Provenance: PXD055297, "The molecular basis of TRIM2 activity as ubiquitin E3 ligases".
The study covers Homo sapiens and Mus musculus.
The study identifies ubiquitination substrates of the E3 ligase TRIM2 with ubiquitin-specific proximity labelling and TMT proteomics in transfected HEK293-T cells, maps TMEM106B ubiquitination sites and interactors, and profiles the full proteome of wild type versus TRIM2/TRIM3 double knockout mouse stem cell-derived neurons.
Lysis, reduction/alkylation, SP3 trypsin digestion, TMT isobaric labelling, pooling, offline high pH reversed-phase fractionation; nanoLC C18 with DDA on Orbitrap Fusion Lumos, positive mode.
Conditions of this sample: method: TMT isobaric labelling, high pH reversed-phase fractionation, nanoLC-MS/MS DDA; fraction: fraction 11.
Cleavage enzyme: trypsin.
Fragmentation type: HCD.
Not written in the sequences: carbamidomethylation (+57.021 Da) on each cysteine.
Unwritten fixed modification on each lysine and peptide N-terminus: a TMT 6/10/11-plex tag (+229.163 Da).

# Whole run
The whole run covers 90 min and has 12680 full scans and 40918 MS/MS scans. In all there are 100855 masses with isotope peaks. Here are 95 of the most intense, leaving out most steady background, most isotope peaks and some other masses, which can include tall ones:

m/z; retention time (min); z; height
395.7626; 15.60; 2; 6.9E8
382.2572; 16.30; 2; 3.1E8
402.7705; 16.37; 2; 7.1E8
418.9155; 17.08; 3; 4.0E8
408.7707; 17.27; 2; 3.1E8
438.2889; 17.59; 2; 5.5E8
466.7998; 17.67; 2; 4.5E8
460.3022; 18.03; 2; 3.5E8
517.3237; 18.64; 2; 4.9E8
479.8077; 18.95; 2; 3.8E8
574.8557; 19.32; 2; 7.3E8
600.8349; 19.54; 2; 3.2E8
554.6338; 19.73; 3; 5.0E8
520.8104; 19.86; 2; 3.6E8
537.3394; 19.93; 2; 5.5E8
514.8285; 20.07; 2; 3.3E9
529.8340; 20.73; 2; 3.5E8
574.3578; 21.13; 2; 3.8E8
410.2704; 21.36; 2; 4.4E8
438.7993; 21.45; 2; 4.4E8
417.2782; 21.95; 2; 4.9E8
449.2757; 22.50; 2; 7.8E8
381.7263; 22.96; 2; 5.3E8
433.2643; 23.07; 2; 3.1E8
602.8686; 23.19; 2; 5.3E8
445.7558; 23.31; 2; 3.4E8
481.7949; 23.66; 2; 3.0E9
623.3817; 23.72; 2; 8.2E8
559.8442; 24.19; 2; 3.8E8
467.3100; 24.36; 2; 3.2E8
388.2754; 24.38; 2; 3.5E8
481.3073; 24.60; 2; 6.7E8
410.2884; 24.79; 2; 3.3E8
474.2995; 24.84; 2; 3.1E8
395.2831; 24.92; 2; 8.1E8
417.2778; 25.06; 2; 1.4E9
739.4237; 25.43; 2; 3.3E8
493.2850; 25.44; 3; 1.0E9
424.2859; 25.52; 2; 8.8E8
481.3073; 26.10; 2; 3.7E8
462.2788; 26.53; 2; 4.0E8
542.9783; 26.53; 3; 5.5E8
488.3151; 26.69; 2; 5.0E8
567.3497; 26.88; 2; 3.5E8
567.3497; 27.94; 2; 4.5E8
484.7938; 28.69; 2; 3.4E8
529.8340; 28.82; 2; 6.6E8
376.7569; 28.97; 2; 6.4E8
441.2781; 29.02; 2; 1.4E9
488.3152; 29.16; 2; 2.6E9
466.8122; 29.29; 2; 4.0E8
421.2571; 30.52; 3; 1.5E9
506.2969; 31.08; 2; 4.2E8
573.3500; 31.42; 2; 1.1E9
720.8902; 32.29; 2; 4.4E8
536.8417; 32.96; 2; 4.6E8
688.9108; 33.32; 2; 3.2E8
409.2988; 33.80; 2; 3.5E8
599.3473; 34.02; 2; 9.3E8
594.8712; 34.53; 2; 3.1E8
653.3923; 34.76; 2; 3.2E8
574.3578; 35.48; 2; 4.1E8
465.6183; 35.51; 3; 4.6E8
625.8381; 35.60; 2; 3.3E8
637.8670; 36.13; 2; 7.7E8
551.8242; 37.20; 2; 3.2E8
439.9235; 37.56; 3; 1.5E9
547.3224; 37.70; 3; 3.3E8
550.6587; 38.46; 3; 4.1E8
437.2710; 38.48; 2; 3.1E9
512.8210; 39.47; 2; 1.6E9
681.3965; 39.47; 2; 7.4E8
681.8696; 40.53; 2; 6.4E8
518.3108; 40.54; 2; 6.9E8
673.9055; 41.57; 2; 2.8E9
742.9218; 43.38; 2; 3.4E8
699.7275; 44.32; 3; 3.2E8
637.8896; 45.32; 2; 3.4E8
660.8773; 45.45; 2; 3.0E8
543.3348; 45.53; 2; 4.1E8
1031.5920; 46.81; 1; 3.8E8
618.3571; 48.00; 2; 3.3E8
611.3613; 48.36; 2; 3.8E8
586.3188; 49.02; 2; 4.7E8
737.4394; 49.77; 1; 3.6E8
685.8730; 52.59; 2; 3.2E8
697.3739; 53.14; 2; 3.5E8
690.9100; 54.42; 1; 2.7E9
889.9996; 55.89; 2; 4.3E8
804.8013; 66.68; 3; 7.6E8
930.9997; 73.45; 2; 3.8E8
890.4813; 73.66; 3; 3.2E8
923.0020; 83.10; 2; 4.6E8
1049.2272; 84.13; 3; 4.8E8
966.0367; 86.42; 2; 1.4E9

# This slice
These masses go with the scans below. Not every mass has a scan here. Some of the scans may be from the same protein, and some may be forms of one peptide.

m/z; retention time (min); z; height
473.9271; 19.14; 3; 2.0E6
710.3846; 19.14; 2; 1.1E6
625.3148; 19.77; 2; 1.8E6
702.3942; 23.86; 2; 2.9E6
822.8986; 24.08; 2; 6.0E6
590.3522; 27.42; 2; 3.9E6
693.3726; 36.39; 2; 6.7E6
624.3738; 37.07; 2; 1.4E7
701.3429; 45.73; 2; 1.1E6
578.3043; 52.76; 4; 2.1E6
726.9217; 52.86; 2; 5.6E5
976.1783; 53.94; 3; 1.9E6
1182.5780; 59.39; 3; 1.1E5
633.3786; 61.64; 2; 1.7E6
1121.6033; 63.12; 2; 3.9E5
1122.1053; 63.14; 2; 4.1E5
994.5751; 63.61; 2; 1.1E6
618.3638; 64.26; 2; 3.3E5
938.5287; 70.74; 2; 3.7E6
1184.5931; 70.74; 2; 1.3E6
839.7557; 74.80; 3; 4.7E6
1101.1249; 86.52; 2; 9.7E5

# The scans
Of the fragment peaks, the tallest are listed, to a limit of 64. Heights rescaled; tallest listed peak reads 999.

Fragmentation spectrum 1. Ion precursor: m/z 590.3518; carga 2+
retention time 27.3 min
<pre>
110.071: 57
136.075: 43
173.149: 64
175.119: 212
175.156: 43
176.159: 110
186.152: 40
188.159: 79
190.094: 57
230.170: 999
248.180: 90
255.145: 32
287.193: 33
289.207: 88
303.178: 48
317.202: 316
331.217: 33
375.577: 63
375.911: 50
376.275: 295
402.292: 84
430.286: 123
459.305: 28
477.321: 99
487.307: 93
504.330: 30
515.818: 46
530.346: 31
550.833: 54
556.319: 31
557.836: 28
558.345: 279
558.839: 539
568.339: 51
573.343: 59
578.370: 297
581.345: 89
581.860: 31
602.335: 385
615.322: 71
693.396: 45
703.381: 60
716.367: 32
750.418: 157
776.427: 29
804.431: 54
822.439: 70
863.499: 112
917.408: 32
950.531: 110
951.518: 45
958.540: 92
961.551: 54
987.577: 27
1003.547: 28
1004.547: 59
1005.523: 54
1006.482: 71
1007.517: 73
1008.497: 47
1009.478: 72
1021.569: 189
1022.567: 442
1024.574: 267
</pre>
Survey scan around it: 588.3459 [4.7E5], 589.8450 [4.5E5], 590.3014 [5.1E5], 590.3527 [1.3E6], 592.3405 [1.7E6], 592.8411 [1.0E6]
Assignments:
y1 +K	376.275
y2 +T	477.321
y3 +T	578.370
y4 +D	693.396
y5 +G	750.418
y6 +I	863.499
b1 +S	317.202
b2 +I	430.286
b3 +G	487.307
b4 +D	602.335
b5 +T	703.381
b6 +T	804.431
a1	289.207
a2	402.292
prec-H2O 2+	581.345
intact tag	230.170
Suggested sequence: SIGDTTK (confidence 0.99)
From: Ubiquitin-like modifier-activating enzyme 6 (Uba6, Q8C7R4)

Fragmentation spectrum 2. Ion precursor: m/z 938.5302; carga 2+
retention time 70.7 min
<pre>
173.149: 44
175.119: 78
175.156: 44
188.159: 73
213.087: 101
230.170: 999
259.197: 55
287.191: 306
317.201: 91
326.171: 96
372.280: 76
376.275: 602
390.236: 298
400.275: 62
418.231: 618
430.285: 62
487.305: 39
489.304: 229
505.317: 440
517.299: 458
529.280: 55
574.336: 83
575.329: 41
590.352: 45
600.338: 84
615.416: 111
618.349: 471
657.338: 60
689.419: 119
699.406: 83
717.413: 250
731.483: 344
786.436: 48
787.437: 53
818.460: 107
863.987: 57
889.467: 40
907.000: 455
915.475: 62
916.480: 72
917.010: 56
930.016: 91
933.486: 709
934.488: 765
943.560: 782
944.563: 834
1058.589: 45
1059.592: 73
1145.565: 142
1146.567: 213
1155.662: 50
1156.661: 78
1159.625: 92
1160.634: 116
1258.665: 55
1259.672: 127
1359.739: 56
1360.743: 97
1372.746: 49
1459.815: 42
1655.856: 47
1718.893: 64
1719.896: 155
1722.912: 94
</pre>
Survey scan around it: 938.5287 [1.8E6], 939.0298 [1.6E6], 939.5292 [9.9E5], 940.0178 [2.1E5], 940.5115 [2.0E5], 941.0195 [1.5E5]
Assignments:
y1 +K	376.275
y2 +E	505.317
y4 +LI	731.483
y6 +PD	943.560
y7 +D	1058.589
y8 +T	1159.625
y10 +TV	1359.739
b1 +G	287.191
b2 +M	418.231
b3 +V	517.299
b4 +T	618.349
b5 +V	717.413
b6 +T	818.460
b7 +D	933.486
b9 +PD	1145.565
b10 +L	1258.665
y2-H2O	487.305
y12-H2O 2+	786.436
b4-H2O	600.338
b5-H2O	699.406
b7-H2O	915.475
a1	259.197
a2	390.236
a3	489.304
a4	590.352
a5	689.419
prec-NH3 2+	930.016
internal-DP	213.087
internal-PDL	326.171
intact tag	230.170
b7-H2O isotope	916.480
b7 isotope	934.488
y6 isotope	944.563
y8 isotope	1160.634
Suggested sequence: GMVTVTDPDLIEK (confidence 0.99)
From: Ubiquitin-like modifier-activating enzyme 6 (Uba6, Q8C7R4)

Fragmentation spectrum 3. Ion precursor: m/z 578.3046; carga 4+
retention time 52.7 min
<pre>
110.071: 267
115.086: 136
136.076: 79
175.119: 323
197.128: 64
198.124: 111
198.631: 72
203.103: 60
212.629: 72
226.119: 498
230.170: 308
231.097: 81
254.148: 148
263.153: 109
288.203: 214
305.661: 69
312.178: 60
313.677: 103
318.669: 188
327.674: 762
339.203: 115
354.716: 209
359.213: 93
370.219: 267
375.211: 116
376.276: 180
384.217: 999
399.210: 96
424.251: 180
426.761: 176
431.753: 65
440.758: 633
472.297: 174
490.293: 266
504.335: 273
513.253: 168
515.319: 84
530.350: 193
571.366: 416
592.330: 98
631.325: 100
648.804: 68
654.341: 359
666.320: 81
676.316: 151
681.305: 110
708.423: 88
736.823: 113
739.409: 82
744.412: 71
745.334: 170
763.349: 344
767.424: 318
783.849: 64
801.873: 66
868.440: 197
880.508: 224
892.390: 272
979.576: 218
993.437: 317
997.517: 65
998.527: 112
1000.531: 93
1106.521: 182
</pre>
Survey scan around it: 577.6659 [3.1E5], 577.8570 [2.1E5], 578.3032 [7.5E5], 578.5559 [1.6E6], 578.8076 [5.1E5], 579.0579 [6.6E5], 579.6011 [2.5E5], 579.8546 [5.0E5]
Assignments:
y1 +R	175.119
y2 +H	312.178
y3 +S	399.210
y4 +N	513.253
y5 +Y	676.316
y6 +S	763.349
y7 +E	892.390
y8 +T	993.437
y9 +L	1106.521
y11 2+ +PQ	666.320
b2 +GH	424.251
b2 2+	212.629
b3 2+ +T	263.153
b4 +E	654.341
b4 2+	327.674
b5 +I	767.424
b5 2+	384.217
b6 +I	880.508
b6 2+	440.758
b7 +V	979.576
b7 2+	490.293
y6-H2O	745.334
b3-H2O 2+	254.148
b4-H2O 2+	318.669
b5-H2O 2+	375.211
b6-H2O 2+	431.753
internal-VP	197.128
internal-PQ-CO	198.124
internal-TE-CO	203.103
internal-PQ	226.119
internal-TE	231.097
internal-PQL	339.203
imm(H)	110.071
imm(Y)	136.076
intact tag	230.170
Suggested sequence: GHTEIIVPQLTESYNSHR (confidence 0.99)
From: Ubiquitin-like modifier-activating enzyme 6 (Uba6, Q8C7R4)

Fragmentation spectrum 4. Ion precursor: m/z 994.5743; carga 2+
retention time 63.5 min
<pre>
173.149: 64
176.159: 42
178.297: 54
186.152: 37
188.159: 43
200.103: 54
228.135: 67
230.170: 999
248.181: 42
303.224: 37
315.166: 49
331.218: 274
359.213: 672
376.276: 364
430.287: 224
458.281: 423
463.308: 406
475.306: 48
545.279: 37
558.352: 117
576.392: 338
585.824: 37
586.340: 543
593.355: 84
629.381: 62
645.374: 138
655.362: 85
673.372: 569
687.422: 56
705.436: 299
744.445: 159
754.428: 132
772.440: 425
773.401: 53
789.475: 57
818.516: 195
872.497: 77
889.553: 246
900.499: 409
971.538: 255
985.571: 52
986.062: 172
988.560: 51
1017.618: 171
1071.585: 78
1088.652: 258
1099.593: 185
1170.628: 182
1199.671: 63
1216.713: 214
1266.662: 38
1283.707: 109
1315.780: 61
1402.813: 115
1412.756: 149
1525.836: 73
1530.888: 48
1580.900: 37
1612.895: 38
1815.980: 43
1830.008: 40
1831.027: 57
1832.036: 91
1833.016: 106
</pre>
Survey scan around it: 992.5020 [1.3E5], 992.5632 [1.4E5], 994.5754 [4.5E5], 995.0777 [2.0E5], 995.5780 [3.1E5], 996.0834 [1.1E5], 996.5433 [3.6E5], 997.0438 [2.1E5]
Assignments:
y1 +K	376.276
y2 +S	463.308
y3 +L	576.392
y4 +E	705.436
y5 +L	818.516
y6 +A	889.553
y7 +Q	1017.618
y8 +A	1088.652
y9 +Q	1216.713
y10 +V	1315.780
y11 +S	1402.813
b1 +E	359.213
b2 +V	458.281
b3 +Q	586.340
b4 +S	673.372
b5 +V	772.440
b6 +Q	900.499
b7 +A	971.538
b8 +Q	1099.593
b9 +A	1170.628
b10 +L	1283.707
b11 +E	1412.756
b12 +L	1525.836
y4-H2O	687.422
b4-H2O	655.362
b5-H2O	754.428
a1	331.218
a2	430.287
a4	645.374
a5	744.445
prec-H2O 2+	985.571
prec-NH3 2+	986.062
internal-QA	200.103
internal-VQ	228.135
internal-VQS	315.166
intact tag	230.170
Suggested sequence: EVQSVQAQALELSK (confidence 0.99)
From: Protein PML (Pml, Q60953)

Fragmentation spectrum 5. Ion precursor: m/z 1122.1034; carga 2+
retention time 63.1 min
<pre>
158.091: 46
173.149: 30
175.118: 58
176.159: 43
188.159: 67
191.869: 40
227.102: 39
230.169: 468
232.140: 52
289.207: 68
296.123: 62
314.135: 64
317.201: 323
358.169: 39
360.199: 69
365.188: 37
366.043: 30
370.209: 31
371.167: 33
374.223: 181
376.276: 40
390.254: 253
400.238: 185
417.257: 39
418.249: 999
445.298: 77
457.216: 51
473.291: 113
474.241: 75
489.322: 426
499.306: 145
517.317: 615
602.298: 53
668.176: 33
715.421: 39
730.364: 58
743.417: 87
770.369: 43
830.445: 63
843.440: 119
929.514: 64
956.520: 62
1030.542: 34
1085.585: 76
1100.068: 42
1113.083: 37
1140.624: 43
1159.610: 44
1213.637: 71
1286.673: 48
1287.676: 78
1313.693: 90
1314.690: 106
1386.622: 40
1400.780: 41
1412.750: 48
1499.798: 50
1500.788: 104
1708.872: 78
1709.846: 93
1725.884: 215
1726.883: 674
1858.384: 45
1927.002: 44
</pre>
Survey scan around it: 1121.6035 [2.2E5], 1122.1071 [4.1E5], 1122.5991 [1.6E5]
Assignments:
y1 +R	175.118
y2 +G	232.140
y3 +Q	360.199
y4 +N	474.241
y5 +Q	602.298
y6 +Q	730.364
y7 +L	843.440
y8 +I	956.520
y11 +TQQ	1313.693
y12 +V	1412.750
y13 +S	1499.798
y15 +PE	1725.884
b1 +S	317.201
b2 +T	418.249
b3 +V	517.317
b5 +PE	743.417
b6 +S	830.445
b7 +V	929.514
b10 +TQQ	1286.673
y1-NH3	158.091
y4-NH3	457.216
y15-NH3	1708.872
b2-H2O	400.238
b3-H2O	499.306
a1	289.207
a2	390.254
a3	489.322
a5	715.421
prec-NH3 2+	1113.083
internal-PE	227.102
internal-PES-H2O	296.123
internal-PES	314.135
internal-TQQ	358.169
internal-QQI	370.209
internal-QQN	371.167
intact tag	230.169
b10 isotope	1287.676
y11 isotope	1314.690
y15 isotope	1726.883
Suggested sequence: STVPESVTQQILQQNQGR selected as M+1 (confidence 0.99)
From: Active regulator of SIRT1 (Rps19bp1, Q8C6B9)

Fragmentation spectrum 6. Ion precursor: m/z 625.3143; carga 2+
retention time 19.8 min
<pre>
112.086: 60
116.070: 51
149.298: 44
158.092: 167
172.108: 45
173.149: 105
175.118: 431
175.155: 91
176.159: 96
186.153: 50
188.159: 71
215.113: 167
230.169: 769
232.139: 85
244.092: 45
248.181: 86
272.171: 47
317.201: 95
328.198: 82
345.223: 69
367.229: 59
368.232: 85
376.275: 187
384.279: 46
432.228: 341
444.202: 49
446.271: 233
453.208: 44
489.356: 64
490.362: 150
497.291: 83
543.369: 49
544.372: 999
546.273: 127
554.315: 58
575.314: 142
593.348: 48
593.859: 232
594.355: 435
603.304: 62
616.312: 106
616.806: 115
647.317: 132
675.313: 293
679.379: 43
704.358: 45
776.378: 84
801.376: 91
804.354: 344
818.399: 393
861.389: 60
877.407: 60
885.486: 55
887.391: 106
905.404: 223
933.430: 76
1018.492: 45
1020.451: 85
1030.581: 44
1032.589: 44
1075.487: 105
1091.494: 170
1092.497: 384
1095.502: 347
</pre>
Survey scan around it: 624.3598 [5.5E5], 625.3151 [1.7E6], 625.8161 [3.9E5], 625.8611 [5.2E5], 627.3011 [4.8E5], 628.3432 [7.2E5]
Assignments:
y1 +R	175.118
y2 +G	232.139
y3 +L	345.223
y4 +T	446.271
y5 +E	575.314
y6 +E	704.358
y7 +N	818.399
y8 +D	933.430
b1 +S	317.201
b2 +D	432.228
b3 +N	546.273
b4 +E	675.313
b5 +E	804.354
b6 +T	905.404
b7 +L	1018.492
y1-NH3	158.092
y2-NH3	215.113
y3-NH3	328.198
y7-NH3	801.376
b6-H2O	887.391
a4	647.317
a6	877.407
prec-H2O 2+	616.312
prec-NH3 2+	616.806
imm(R-NH3)	112.086
intact tag	230.169
Suggested sequence: SDNEETLGR (confidence 0.99)
From: LIM domain and actin-binding protein 1 (Lima1, Q9ERG0)

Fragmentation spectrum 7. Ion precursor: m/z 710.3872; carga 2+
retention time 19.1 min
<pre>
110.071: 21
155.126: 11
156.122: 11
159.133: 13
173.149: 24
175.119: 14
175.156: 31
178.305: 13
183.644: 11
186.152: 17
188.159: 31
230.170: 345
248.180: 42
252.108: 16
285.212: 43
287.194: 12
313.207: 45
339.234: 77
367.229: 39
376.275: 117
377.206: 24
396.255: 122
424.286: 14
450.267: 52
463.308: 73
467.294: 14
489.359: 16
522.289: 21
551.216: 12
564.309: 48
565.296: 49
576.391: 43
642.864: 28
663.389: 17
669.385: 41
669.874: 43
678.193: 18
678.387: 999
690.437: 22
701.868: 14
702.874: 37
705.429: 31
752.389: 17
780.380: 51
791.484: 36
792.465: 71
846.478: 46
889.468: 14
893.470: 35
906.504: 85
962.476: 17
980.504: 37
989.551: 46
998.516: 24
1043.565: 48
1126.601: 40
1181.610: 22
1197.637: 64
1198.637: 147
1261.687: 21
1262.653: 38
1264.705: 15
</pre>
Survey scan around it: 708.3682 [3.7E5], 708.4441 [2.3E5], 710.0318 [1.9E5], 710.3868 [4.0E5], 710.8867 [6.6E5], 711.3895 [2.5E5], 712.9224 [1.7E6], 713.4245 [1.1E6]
Assignments:
y1 +K	376.275
y2 +S	463.308
y3 +I	576.391
y4 +E	705.429
y5 +S	792.465
y6 +N	906.504
y7 +H	1043.565
y7 2+	522.289
b1 +M[+15.9949]	377.206
b2-CH4SO	450.267
b3-CH4SO	564.309
b5-CH4SO	780.380
b6-CH4SO	893.470
b7-CH4SO	980.504
prec-CH4SO 2+	678.387
prec-NH3 2+	701.868
imm(H)	110.071
intact tag	230.170
Suggested sequence: M[+15.9949]HNSEISK (confidence 0.99)
From: Transcription factor SOX-14 (Sox14, Q04892) (or a close relative)

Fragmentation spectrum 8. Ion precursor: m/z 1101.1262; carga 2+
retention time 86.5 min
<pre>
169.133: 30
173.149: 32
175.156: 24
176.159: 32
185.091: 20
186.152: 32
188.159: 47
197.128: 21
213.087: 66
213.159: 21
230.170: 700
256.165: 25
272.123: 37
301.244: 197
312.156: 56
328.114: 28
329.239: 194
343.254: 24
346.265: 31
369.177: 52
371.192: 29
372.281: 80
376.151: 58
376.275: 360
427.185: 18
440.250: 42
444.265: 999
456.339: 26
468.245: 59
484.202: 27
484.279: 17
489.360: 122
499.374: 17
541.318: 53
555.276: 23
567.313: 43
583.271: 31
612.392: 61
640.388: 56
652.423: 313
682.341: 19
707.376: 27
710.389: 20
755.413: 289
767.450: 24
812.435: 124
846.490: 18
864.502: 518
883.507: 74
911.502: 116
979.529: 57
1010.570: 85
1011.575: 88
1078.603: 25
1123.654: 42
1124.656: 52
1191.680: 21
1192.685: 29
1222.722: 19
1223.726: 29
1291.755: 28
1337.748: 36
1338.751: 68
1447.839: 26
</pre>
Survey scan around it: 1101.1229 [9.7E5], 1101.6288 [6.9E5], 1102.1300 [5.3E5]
Assignments:
y1 +K	376.275
y2 +L	489.360
y3 +Y	652.423
y4 +D	767.450
y5 +P	864.502
y6 +D	979.529
y7 +V	1078.603
y8 +L	1191.680
b1 +V	329.239
b2 +D	444.265
b3 +P	541.318
b4 +V	640.388
b5 +D	755.413
b6 +G	812.435
b7 +V	911.502
b8 +V	1010.570
b9 +L	1123.654
b10 +V	1222.722
b11 +D	1337.748
y5-H2O	846.490
a1	301.244
a4	612.392
a7	883.507
internal-PV-CO	169.133
internal-DP-CO	185.091
internal-PV	197.128
internal-DP	213.087
internal-VL	213.159
internal-GVV	256.165
internal-VDG	272.123
internal-DPV	312.156
internal-DPD	328.114
internal-PVDG	369.177
internal-VDGV	371.192
internal-PDY	376.151
internal-DPVD	427.185
internal-PVDGV	468.245
internal-PVDGVV	567.313
intact tag	230.170
b8 isotope	1011.575
b9 isotope	1124.656
y8 isotope	1192.685
b10 isotope	1223.726
Suggested sequence: VDPVDGVVLVDPDYLK (confidence 0.99)
From: Beta-arrestin-2 (ARRB2, P32121, Homo sapiens)

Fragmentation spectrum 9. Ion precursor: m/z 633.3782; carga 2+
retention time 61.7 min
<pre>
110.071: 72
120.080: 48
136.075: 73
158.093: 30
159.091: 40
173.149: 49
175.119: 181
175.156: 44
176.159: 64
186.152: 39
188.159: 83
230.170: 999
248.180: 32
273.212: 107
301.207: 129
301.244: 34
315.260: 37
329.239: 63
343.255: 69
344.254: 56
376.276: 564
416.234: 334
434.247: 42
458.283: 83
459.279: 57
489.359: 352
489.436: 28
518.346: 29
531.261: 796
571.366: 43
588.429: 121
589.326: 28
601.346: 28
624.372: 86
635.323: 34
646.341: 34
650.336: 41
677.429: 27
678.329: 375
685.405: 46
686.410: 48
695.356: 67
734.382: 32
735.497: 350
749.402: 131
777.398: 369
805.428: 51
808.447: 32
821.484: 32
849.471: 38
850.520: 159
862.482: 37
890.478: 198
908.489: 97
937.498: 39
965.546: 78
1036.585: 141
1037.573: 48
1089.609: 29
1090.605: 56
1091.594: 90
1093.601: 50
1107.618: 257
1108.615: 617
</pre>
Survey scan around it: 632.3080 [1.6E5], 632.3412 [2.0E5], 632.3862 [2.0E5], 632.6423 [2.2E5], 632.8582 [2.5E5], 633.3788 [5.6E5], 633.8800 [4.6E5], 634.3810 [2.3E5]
Assignments:
y1 +K	376.276
y2 +L	489.359
y3 +V	588.429
y4 +F	735.497
y5 +D	850.520
y6 +D	965.546
b1 +A	301.207
b2 +D	416.234
b3 +D	531.261
b4 +F	678.329
b5 +V	777.398
b6 +L	890.478
a1	273.212
a4	650.336
a5	749.402
a6	862.482
prec-H2O 2+	624.372
imm(F)	120.080
intact tag	230.170
Suggested sequence: ADDFVLK (confidence 0.99)
From: Lysine-specific demethylase 9 (Rsbn1, Q80T69)

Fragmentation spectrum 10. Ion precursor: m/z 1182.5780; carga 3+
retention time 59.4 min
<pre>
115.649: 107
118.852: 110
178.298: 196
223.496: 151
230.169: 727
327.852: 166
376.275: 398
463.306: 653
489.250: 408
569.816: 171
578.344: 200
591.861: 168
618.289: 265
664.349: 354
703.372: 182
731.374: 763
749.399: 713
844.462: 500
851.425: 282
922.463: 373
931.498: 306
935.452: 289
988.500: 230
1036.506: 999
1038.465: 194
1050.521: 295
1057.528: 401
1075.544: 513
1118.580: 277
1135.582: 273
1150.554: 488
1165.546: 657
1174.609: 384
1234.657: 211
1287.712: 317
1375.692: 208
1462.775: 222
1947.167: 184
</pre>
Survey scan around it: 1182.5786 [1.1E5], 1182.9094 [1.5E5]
Assignments:
y1 +K	376.275
y2 +S	463.306
y3 +D	578.344
y5 +GN	749.399
y7 +AN[+0.9840]	935.452
y8 +T	1036.506
y9 +V	1135.582
y10 +V	1234.657
b3 +GSD	489.250
b4 +E	618.289
b5 +L	731.374
b6 +L	844.462
b7 +S	931.498
b8 +G	988.500
b9 +S	1075.544
b10 +V	1174.609
b11 +L	1287.712
b9-H2O	1057.528
intact tag	230.169
Suggested sequence: GSDELLSGSVLSSPNSNMSSMVVTAN[+0.9840]GNDSK selected as M+2 (confidence 0.90)
From: Polypyrimidine tract-binding protein 2 (PTBP2, Q9UKA9, Homo sapiens)

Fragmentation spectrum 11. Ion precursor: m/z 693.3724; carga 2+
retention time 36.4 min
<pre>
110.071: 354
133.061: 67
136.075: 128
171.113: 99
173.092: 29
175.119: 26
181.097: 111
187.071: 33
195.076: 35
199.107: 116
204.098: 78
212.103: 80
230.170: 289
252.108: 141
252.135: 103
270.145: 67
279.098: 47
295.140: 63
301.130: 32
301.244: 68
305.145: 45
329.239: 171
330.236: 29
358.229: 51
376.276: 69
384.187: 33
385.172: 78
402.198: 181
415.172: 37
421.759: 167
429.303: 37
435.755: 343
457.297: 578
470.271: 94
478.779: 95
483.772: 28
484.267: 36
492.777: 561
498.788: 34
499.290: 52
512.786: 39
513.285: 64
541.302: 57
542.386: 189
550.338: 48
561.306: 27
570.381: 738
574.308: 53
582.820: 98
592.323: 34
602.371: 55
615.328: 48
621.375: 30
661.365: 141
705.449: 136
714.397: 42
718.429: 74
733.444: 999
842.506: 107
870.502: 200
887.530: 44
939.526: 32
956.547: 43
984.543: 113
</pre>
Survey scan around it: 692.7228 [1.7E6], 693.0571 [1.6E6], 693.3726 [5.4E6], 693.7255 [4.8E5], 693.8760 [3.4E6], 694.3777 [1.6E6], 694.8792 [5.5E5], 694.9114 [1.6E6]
Assignments:
y1 +N	133.061
y2 +A	204.098
y3 +T	305.145
y4 +P	402.198
b1 +V	329.239
b2 +Q	457.297
b3 +I	570.381
b4 +Y	733.444
b5 +H	870.502
b5 2+	435.755
b6 +N	984.543
b6 2+	492.777
b7 2+ +P	541.302
y2-NH3	187.071
y4-H2O	384.187
y4-NH3	385.172
b6-H2O 2+	483.772
b6-NH3 2+	484.267
b8-H2O 2+	582.820
a1	301.244
a2	429.303
a3	542.386
a4	705.449
a5	842.506
a6	956.547
internal-PT-CO	171.113
internal-TA	173.092
internal-PT-H2O	181.097
internal-PT	199.107
internal-NP	212.103
internal-HN	252.108
internal-PTA-H2O	252.135
internal-PTA	270.145
internal-YH	301.130
internal-YHN	415.172
imm(H)	110.071
imm(Y)	136.075
intact tag	230.170
Suggested sequence: VQIYHNPTAN (confidence 0.99)
From: Vasodilator-stimulated phosphoprotein (Vasp, P70460)

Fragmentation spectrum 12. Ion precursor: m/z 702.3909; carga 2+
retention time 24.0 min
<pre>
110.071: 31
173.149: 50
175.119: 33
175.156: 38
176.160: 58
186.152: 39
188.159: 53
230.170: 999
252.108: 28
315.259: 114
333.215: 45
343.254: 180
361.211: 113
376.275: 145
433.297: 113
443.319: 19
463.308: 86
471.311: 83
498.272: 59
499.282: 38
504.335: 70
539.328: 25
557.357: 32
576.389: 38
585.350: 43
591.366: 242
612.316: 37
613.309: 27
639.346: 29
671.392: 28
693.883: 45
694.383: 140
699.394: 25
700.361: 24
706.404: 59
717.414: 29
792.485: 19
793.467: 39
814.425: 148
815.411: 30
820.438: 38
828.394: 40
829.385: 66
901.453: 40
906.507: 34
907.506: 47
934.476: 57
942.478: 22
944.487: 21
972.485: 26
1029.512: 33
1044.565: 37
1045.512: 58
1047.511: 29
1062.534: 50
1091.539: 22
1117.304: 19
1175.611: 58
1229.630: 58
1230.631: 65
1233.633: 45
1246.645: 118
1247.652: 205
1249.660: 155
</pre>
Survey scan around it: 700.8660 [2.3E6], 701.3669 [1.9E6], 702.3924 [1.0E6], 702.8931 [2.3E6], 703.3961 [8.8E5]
Against scan 7, this peptide measures about 15.99 Da lighter. The peaks in common include scan 7's y1, y2, y3 and y6. Moved by the same mass: scan 7's b1 to 361.211.
Assignments:
y1 +K	376.275
y2 +S	463.308
y3 +I	576.389
y6 +NSE	906.507
b1 +M	361.211
b2 +H	498.272
b3 +N	612.316
b5 +SE	828.394
a1	333.215
prec-NH3 2+	693.883
imm(H)	110.071
intact tag	230.170
Suggested sequence: MHNSEISK (confidence 0.90)
From: Transcription factor SOX-14 (Sox14, Q04892) (or a close relative)
Probably mixed in: LQNNDSAGK/2 at m/z 702.90, with y2 433.297, b2 471.311, y3 504.335, y4 591.366, b4 699.394, b5 814.425, y6 820.438, b6 901.453, y7 934.476, b8 1029.512, y8 1062.534

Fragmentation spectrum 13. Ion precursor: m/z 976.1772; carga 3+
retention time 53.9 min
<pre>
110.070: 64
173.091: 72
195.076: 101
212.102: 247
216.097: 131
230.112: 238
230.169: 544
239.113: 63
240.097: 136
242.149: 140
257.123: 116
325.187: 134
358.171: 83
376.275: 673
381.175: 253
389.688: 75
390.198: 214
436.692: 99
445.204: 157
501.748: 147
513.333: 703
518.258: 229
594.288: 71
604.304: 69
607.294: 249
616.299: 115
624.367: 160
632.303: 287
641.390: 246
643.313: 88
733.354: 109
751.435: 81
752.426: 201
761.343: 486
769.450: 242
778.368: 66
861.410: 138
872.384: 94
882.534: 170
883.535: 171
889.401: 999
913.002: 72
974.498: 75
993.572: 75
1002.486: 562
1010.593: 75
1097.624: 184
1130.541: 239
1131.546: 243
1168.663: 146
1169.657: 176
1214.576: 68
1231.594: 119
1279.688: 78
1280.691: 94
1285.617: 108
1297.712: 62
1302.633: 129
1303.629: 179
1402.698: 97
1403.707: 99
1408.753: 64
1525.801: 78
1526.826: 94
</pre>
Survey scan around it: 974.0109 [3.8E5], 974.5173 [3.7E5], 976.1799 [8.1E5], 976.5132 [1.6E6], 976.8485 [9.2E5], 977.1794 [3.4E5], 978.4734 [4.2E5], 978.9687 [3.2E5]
Assignments:
y1 +K	376.275
y2 +H	513.333
y3 +Q	641.390
y4 +Q	769.450
y5 +I	882.534
y6 +Q	1010.593
y7 +S	1097.624
y8 +A	1168.663
b1 +C	390.198
b2 +Q	518.258
b3 +N	632.303
b4 +E	761.343
b5 +Q	889.401
b6 +L	1002.486
b7 +Q	1130.541
b8 +T	1231.594
b9 +A	1302.633
y3-NH3	624.367
y4-H2O	751.435
y4-NH3	752.426
y6-NH3	993.572
y9-NH3	1279.688
a3	604.304
a5	861.410
internal-TA	173.091
internal-QT-H2O	212.102
internal-SQ	216.097
internal-QT	230.112
internal-QL	242.149
internal-QQ	257.123
internal-TQQ	358.171
imm(H)	110.070
intact tag	230.169
y5 isotope	883.535
b7 isotope	1131.546
y8 isotope	1169.657
y9-NH3 isotope	1280.691
b9 isotope	1303.629
Suggested sequence: CQNEQLQTAVTQQASQIQQHK (confidence 0.99)
From: General vesicular transport factor p115 (Uso1, Q9Z1Z0)

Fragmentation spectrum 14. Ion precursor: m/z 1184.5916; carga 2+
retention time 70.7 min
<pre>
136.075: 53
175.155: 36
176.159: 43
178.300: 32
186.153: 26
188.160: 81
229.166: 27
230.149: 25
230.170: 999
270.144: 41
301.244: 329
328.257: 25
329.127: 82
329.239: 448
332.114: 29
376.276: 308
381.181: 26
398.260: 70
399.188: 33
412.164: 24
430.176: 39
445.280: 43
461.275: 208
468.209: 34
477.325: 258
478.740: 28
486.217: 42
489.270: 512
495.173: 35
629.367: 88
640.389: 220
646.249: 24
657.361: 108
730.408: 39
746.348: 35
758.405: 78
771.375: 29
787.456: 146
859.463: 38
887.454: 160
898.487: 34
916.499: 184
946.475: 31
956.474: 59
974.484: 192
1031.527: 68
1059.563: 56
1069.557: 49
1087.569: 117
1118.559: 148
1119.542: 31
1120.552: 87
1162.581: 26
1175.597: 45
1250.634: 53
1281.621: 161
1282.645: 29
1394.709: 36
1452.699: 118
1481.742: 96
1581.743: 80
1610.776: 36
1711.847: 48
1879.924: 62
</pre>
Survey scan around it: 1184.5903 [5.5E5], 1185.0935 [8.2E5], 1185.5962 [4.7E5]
Assignments:
y1 +K	376.276
y2 +T	477.325
y3 +Y	640.389
y4 +F	787.456
y5 +E	916.499
y6 +D	1031.527
y7 +S	1118.559
y8 +Y	1281.621
y9 +I	1394.709
y10 +S	1481.742
y11 +E	1610.776
y14 +PAT	1879.924
b1 +V	329.239
b2 +C	489.270
b4 +PA	657.361
b5 +T	758.405
b6 +E	887.454
b7 +S	974.484
b8 +I	1087.569
b9 +Y	1250.634
b11 +SD	1452.699
b12 +E	1581.743
y5-H2O	898.487
b7-H2O	956.474
b8-H2O	1069.557
a1	301.244
a2	461.275
a4	629.367
a6	859.463
prec-H2O 2+	1175.597
internal-PAT	270.144
internal-CPA	329.127
internal-PATE	399.188
internal-CPAT	430.176
internal-PATES	486.217
internal-YSDE	495.173
imm(Y)	136.075
intact tag	230.170
Suggested sequence: VCPATESIYSDEFYTK (confidence 0.99)
From: Ubiquitin-like modifier-activating enzyme 6 (Uba6, Q8C7R4)

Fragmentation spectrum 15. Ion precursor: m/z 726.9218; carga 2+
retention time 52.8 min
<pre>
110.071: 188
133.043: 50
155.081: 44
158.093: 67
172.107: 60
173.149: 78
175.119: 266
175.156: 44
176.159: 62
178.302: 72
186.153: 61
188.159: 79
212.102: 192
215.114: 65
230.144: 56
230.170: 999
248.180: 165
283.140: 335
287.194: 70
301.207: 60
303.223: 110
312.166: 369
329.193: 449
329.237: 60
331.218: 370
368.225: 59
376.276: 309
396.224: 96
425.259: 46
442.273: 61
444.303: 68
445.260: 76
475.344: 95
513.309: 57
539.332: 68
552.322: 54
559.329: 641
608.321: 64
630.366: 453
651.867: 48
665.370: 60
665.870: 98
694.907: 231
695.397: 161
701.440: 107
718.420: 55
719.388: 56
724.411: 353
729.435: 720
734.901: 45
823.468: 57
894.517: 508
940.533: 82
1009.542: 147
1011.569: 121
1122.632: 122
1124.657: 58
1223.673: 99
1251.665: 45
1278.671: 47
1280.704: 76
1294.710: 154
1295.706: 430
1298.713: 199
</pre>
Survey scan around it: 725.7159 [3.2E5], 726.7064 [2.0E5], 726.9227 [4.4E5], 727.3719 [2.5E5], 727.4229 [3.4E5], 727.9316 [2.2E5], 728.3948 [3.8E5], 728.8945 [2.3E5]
Assignments:
y1 +R	175.119
y3 +PG	329.193
y4 +I	442.273
y7 +PNA	724.411
y9 +AV	894.517
y10 +D	1009.542
y11 +I	1122.632
b1 +T	331.218
b2 +I	444.303
b3 +D	559.329
b4 +A	630.366
b5 +V	729.435
b7 +PN	940.533
b8 +A	1011.569
b9 +I	1124.657
y1-NH3	158.093
y2-NH3	215.114
y3-NH3	312.166
a1	303.223
a5	701.440
internal-PG	155.081
internal-PN	212.102
internal-PNA	283.140
internal-PNAI	396.224
intact tag	230.170
Suggested sequence: TIDAVPNAIPGR (confidence 0.99)
From: BUB3-interacting and GLEBS motif-containing protein ZNF207 (Znf207, Q9JMD0)

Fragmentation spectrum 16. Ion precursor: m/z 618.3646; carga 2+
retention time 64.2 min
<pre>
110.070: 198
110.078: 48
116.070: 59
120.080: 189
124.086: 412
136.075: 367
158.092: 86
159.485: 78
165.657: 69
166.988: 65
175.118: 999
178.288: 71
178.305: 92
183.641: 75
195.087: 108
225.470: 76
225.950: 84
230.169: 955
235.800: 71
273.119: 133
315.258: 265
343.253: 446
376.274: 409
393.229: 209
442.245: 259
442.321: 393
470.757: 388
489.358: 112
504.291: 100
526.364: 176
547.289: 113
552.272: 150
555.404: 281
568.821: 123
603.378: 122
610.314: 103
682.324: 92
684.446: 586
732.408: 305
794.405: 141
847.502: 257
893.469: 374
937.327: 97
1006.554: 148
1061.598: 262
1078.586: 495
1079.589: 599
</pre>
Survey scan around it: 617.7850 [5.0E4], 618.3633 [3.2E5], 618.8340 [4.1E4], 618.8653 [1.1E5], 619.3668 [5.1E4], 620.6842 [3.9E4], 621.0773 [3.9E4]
Assignments:
y1 +R	175.118
y4 +YVD	552.272
y6 +IE	794.405
y7 +V	893.469
b1 +I	343.253
b2 +V	442.321
b3 +I	555.404
b4 +E	684.446
b5 +Y	847.502
b7 +VD	1061.598
y1-NH3	158.092
y2-NH3	273.119
a1	315.258
imm(Y)	136.075
intact tag	230.169
Suggested sequence: IVIEYVDR (confidence 0.99)
From: Complement factor I (CFI, P05156, Homo sapiens)

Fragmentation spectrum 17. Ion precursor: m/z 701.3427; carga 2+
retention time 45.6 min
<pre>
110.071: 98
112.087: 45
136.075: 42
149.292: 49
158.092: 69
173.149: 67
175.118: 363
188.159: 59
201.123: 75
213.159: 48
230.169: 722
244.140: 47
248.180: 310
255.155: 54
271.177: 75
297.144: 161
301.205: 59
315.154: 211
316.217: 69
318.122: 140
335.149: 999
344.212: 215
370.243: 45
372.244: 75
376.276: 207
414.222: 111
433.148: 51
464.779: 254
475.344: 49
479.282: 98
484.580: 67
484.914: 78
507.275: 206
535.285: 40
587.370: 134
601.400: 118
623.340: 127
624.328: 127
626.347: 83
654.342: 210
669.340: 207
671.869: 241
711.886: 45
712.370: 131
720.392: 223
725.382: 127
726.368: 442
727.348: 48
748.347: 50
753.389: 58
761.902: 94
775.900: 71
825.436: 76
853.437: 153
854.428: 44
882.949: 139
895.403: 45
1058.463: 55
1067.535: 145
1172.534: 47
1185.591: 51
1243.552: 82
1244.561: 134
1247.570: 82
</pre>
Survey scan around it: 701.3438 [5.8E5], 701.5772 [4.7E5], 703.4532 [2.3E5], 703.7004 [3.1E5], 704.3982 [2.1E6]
Assignments:
y1 +R	175.118
y2 +C	335.149
y7	895.403
y8 +Y	1058.463
b1 +N	344.212
b2 +Y	507.275
b3 +F	654.342
b4 +A	725.382
b5 +Q	853.437
b7 +VD	1067.535
y1-NH3	158.092
y2-NH3	318.122
y3-NH3	433.148
a1	316.217
a2	479.282
a3	626.347
imm(R-NH3)	112.087
imm(Y)	136.075
intact tag	230.169
Suggested sequence: NYFAQVDCR (confidence 0.99)
From: Anaphase-promoting complex subunit 5 (Anapc5, Q8BTZ4)

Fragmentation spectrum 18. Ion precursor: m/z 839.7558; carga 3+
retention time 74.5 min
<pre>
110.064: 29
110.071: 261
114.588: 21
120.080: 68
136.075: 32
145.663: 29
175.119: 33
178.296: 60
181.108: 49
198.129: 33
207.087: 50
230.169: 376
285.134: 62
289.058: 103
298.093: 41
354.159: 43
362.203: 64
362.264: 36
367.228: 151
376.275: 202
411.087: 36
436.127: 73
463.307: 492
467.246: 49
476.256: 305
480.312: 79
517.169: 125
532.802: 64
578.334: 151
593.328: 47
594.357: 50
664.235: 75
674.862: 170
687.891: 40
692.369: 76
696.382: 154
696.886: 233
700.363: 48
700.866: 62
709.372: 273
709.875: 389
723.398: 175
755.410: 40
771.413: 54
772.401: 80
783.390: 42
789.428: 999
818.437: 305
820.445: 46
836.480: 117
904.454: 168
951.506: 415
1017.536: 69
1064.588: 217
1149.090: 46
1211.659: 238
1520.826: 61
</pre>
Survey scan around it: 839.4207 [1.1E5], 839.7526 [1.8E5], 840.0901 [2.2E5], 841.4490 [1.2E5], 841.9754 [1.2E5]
Assignments: no assignments
Suggested sequence: no peptide assigned

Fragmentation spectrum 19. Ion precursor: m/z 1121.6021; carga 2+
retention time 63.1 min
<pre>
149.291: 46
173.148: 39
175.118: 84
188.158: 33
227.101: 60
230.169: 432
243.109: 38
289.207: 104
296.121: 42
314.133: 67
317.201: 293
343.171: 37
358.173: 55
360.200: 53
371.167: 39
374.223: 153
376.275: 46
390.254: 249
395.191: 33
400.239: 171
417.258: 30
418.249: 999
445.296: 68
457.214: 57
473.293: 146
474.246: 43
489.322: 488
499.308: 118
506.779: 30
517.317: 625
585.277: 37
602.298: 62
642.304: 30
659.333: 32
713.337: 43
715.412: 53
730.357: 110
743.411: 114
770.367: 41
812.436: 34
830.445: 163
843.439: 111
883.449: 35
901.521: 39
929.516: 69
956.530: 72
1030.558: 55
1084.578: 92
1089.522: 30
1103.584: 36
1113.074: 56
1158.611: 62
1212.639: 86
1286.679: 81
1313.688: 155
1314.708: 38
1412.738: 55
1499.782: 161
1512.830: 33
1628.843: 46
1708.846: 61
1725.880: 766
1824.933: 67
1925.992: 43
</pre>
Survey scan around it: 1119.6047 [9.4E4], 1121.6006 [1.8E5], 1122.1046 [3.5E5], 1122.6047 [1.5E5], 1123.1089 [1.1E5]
Assignments:
y1 +R	175.118
y3 +QG	360.200
y4 +N	474.246
y5 +Q	602.298
y6 +Q	730.357
y7 +L	843.439
y8 +I	956.530
y9 +Q	1084.578
y10 +Q	1212.639
y11 +T	1313.688
y12 +V	1412.738
y13 +S	1499.782
y14 +E	1628.843
y15 +P	1725.880
y16 +V	1824.933
y17 +T	1925.992
b1 +S	317.201
b2 +T	418.249
b3 +V	517.317
b5 +PE	743.411
b6 +S	830.445
b7 +V	929.516
b8 +T	1030.558
b9 +Q	1158.611
b10 +Q	1286.679
b12 +IL	1512.830
y3-NH3	343.171
y4-NH3	457.214
y5-NH3	585.277
y6-NH3	713.337
y15-NH3	1708.846
b2-H2O	400.239
b3-H2O	499.308
b6-H2O	812.436
a1	289.207
a2	390.254
a3	489.322
a5	715.412
a7	901.521
prec-NH3 2+	1113.074
internal-PE	227.101
internal-QN	243.109
internal-PES-H2O	296.121
internal-PES	314.133
internal-TQQ	358.173
internal-QQN	371.167
internal-PESVTQ	642.304
intact tag	230.169
Suggested sequence: STVPESVTQQILQQNQGR (confidence 0.99)
From: Active regulator of SIRT1 (Rps19bp1, Q8C6B9)

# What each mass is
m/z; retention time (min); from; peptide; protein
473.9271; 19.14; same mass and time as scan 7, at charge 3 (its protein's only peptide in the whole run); M[+15.9949]HNSEISK; Sox14 (or a close relative) (rests on one peptide)
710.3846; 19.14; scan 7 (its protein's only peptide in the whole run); M[+15.9949]HNSEISK; Sox14 (or a close relative) (rests on one peptide)
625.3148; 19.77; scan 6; SDNEETLGR; Lima1
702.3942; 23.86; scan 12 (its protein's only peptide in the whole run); MHNSEISK; Sox14 (or a close relative) (rests on one peptide)
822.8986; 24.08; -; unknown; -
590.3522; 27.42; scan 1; SIGDTTK; Uba6
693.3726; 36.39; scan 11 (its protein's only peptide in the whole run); VQIYHNPTAN; Vasp (rests on one peptide)
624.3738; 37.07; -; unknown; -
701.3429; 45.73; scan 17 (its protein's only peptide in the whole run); NYFAQVDCR; Anapc5 (rests on one peptide)
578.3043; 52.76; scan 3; GHTEIIVPQLTESYNSHR; Uba6
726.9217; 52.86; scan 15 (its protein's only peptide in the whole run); TIDAVPNAIPGR; Znf207 (rests on one peptide)
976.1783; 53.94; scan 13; CQNEQLQTAVTQQASQIQQHK; Uso1
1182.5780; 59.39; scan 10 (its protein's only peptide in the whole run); GSDELLSGSVLSSPNSNMSSMVVTAN[+0.9840]GNDSK selected as M+2; PTBP2 (rests on one peptide)
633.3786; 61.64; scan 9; ADDFVLK; Rsbn1
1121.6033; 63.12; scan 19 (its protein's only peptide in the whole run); STVPESVTQQILQQNQGR; Rps19bp1 (rests on one peptide)
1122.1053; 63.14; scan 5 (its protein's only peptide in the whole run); STVPESVTQQILQQNQGR selected as M+1; Rps19bp1 (rests on one peptide)
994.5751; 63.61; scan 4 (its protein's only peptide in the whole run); EVQSVQAQALELSK; Pml (rests on one peptide)
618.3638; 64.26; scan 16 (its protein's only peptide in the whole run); IVIEYVDR; CFI (rests on one peptide)
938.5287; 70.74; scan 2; GMVTVTDPDLIEK; Uba6
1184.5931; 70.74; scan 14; VCPATESIYSDEFYTK; Uba6
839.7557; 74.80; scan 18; unknown; -
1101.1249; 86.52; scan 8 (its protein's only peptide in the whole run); VDPVDGVVLVDPDYLK; ARRB2 (rests on one peptide)

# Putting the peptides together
- Scans 1, 2, 3 and 14: 4 peptides of Ubiquitin-like modifier-activating enzyme 6 (Uba6, Q8C7R4). These scans cover residues 272-278, 491-503, 545-560 and 598-615 of its 1053 residues.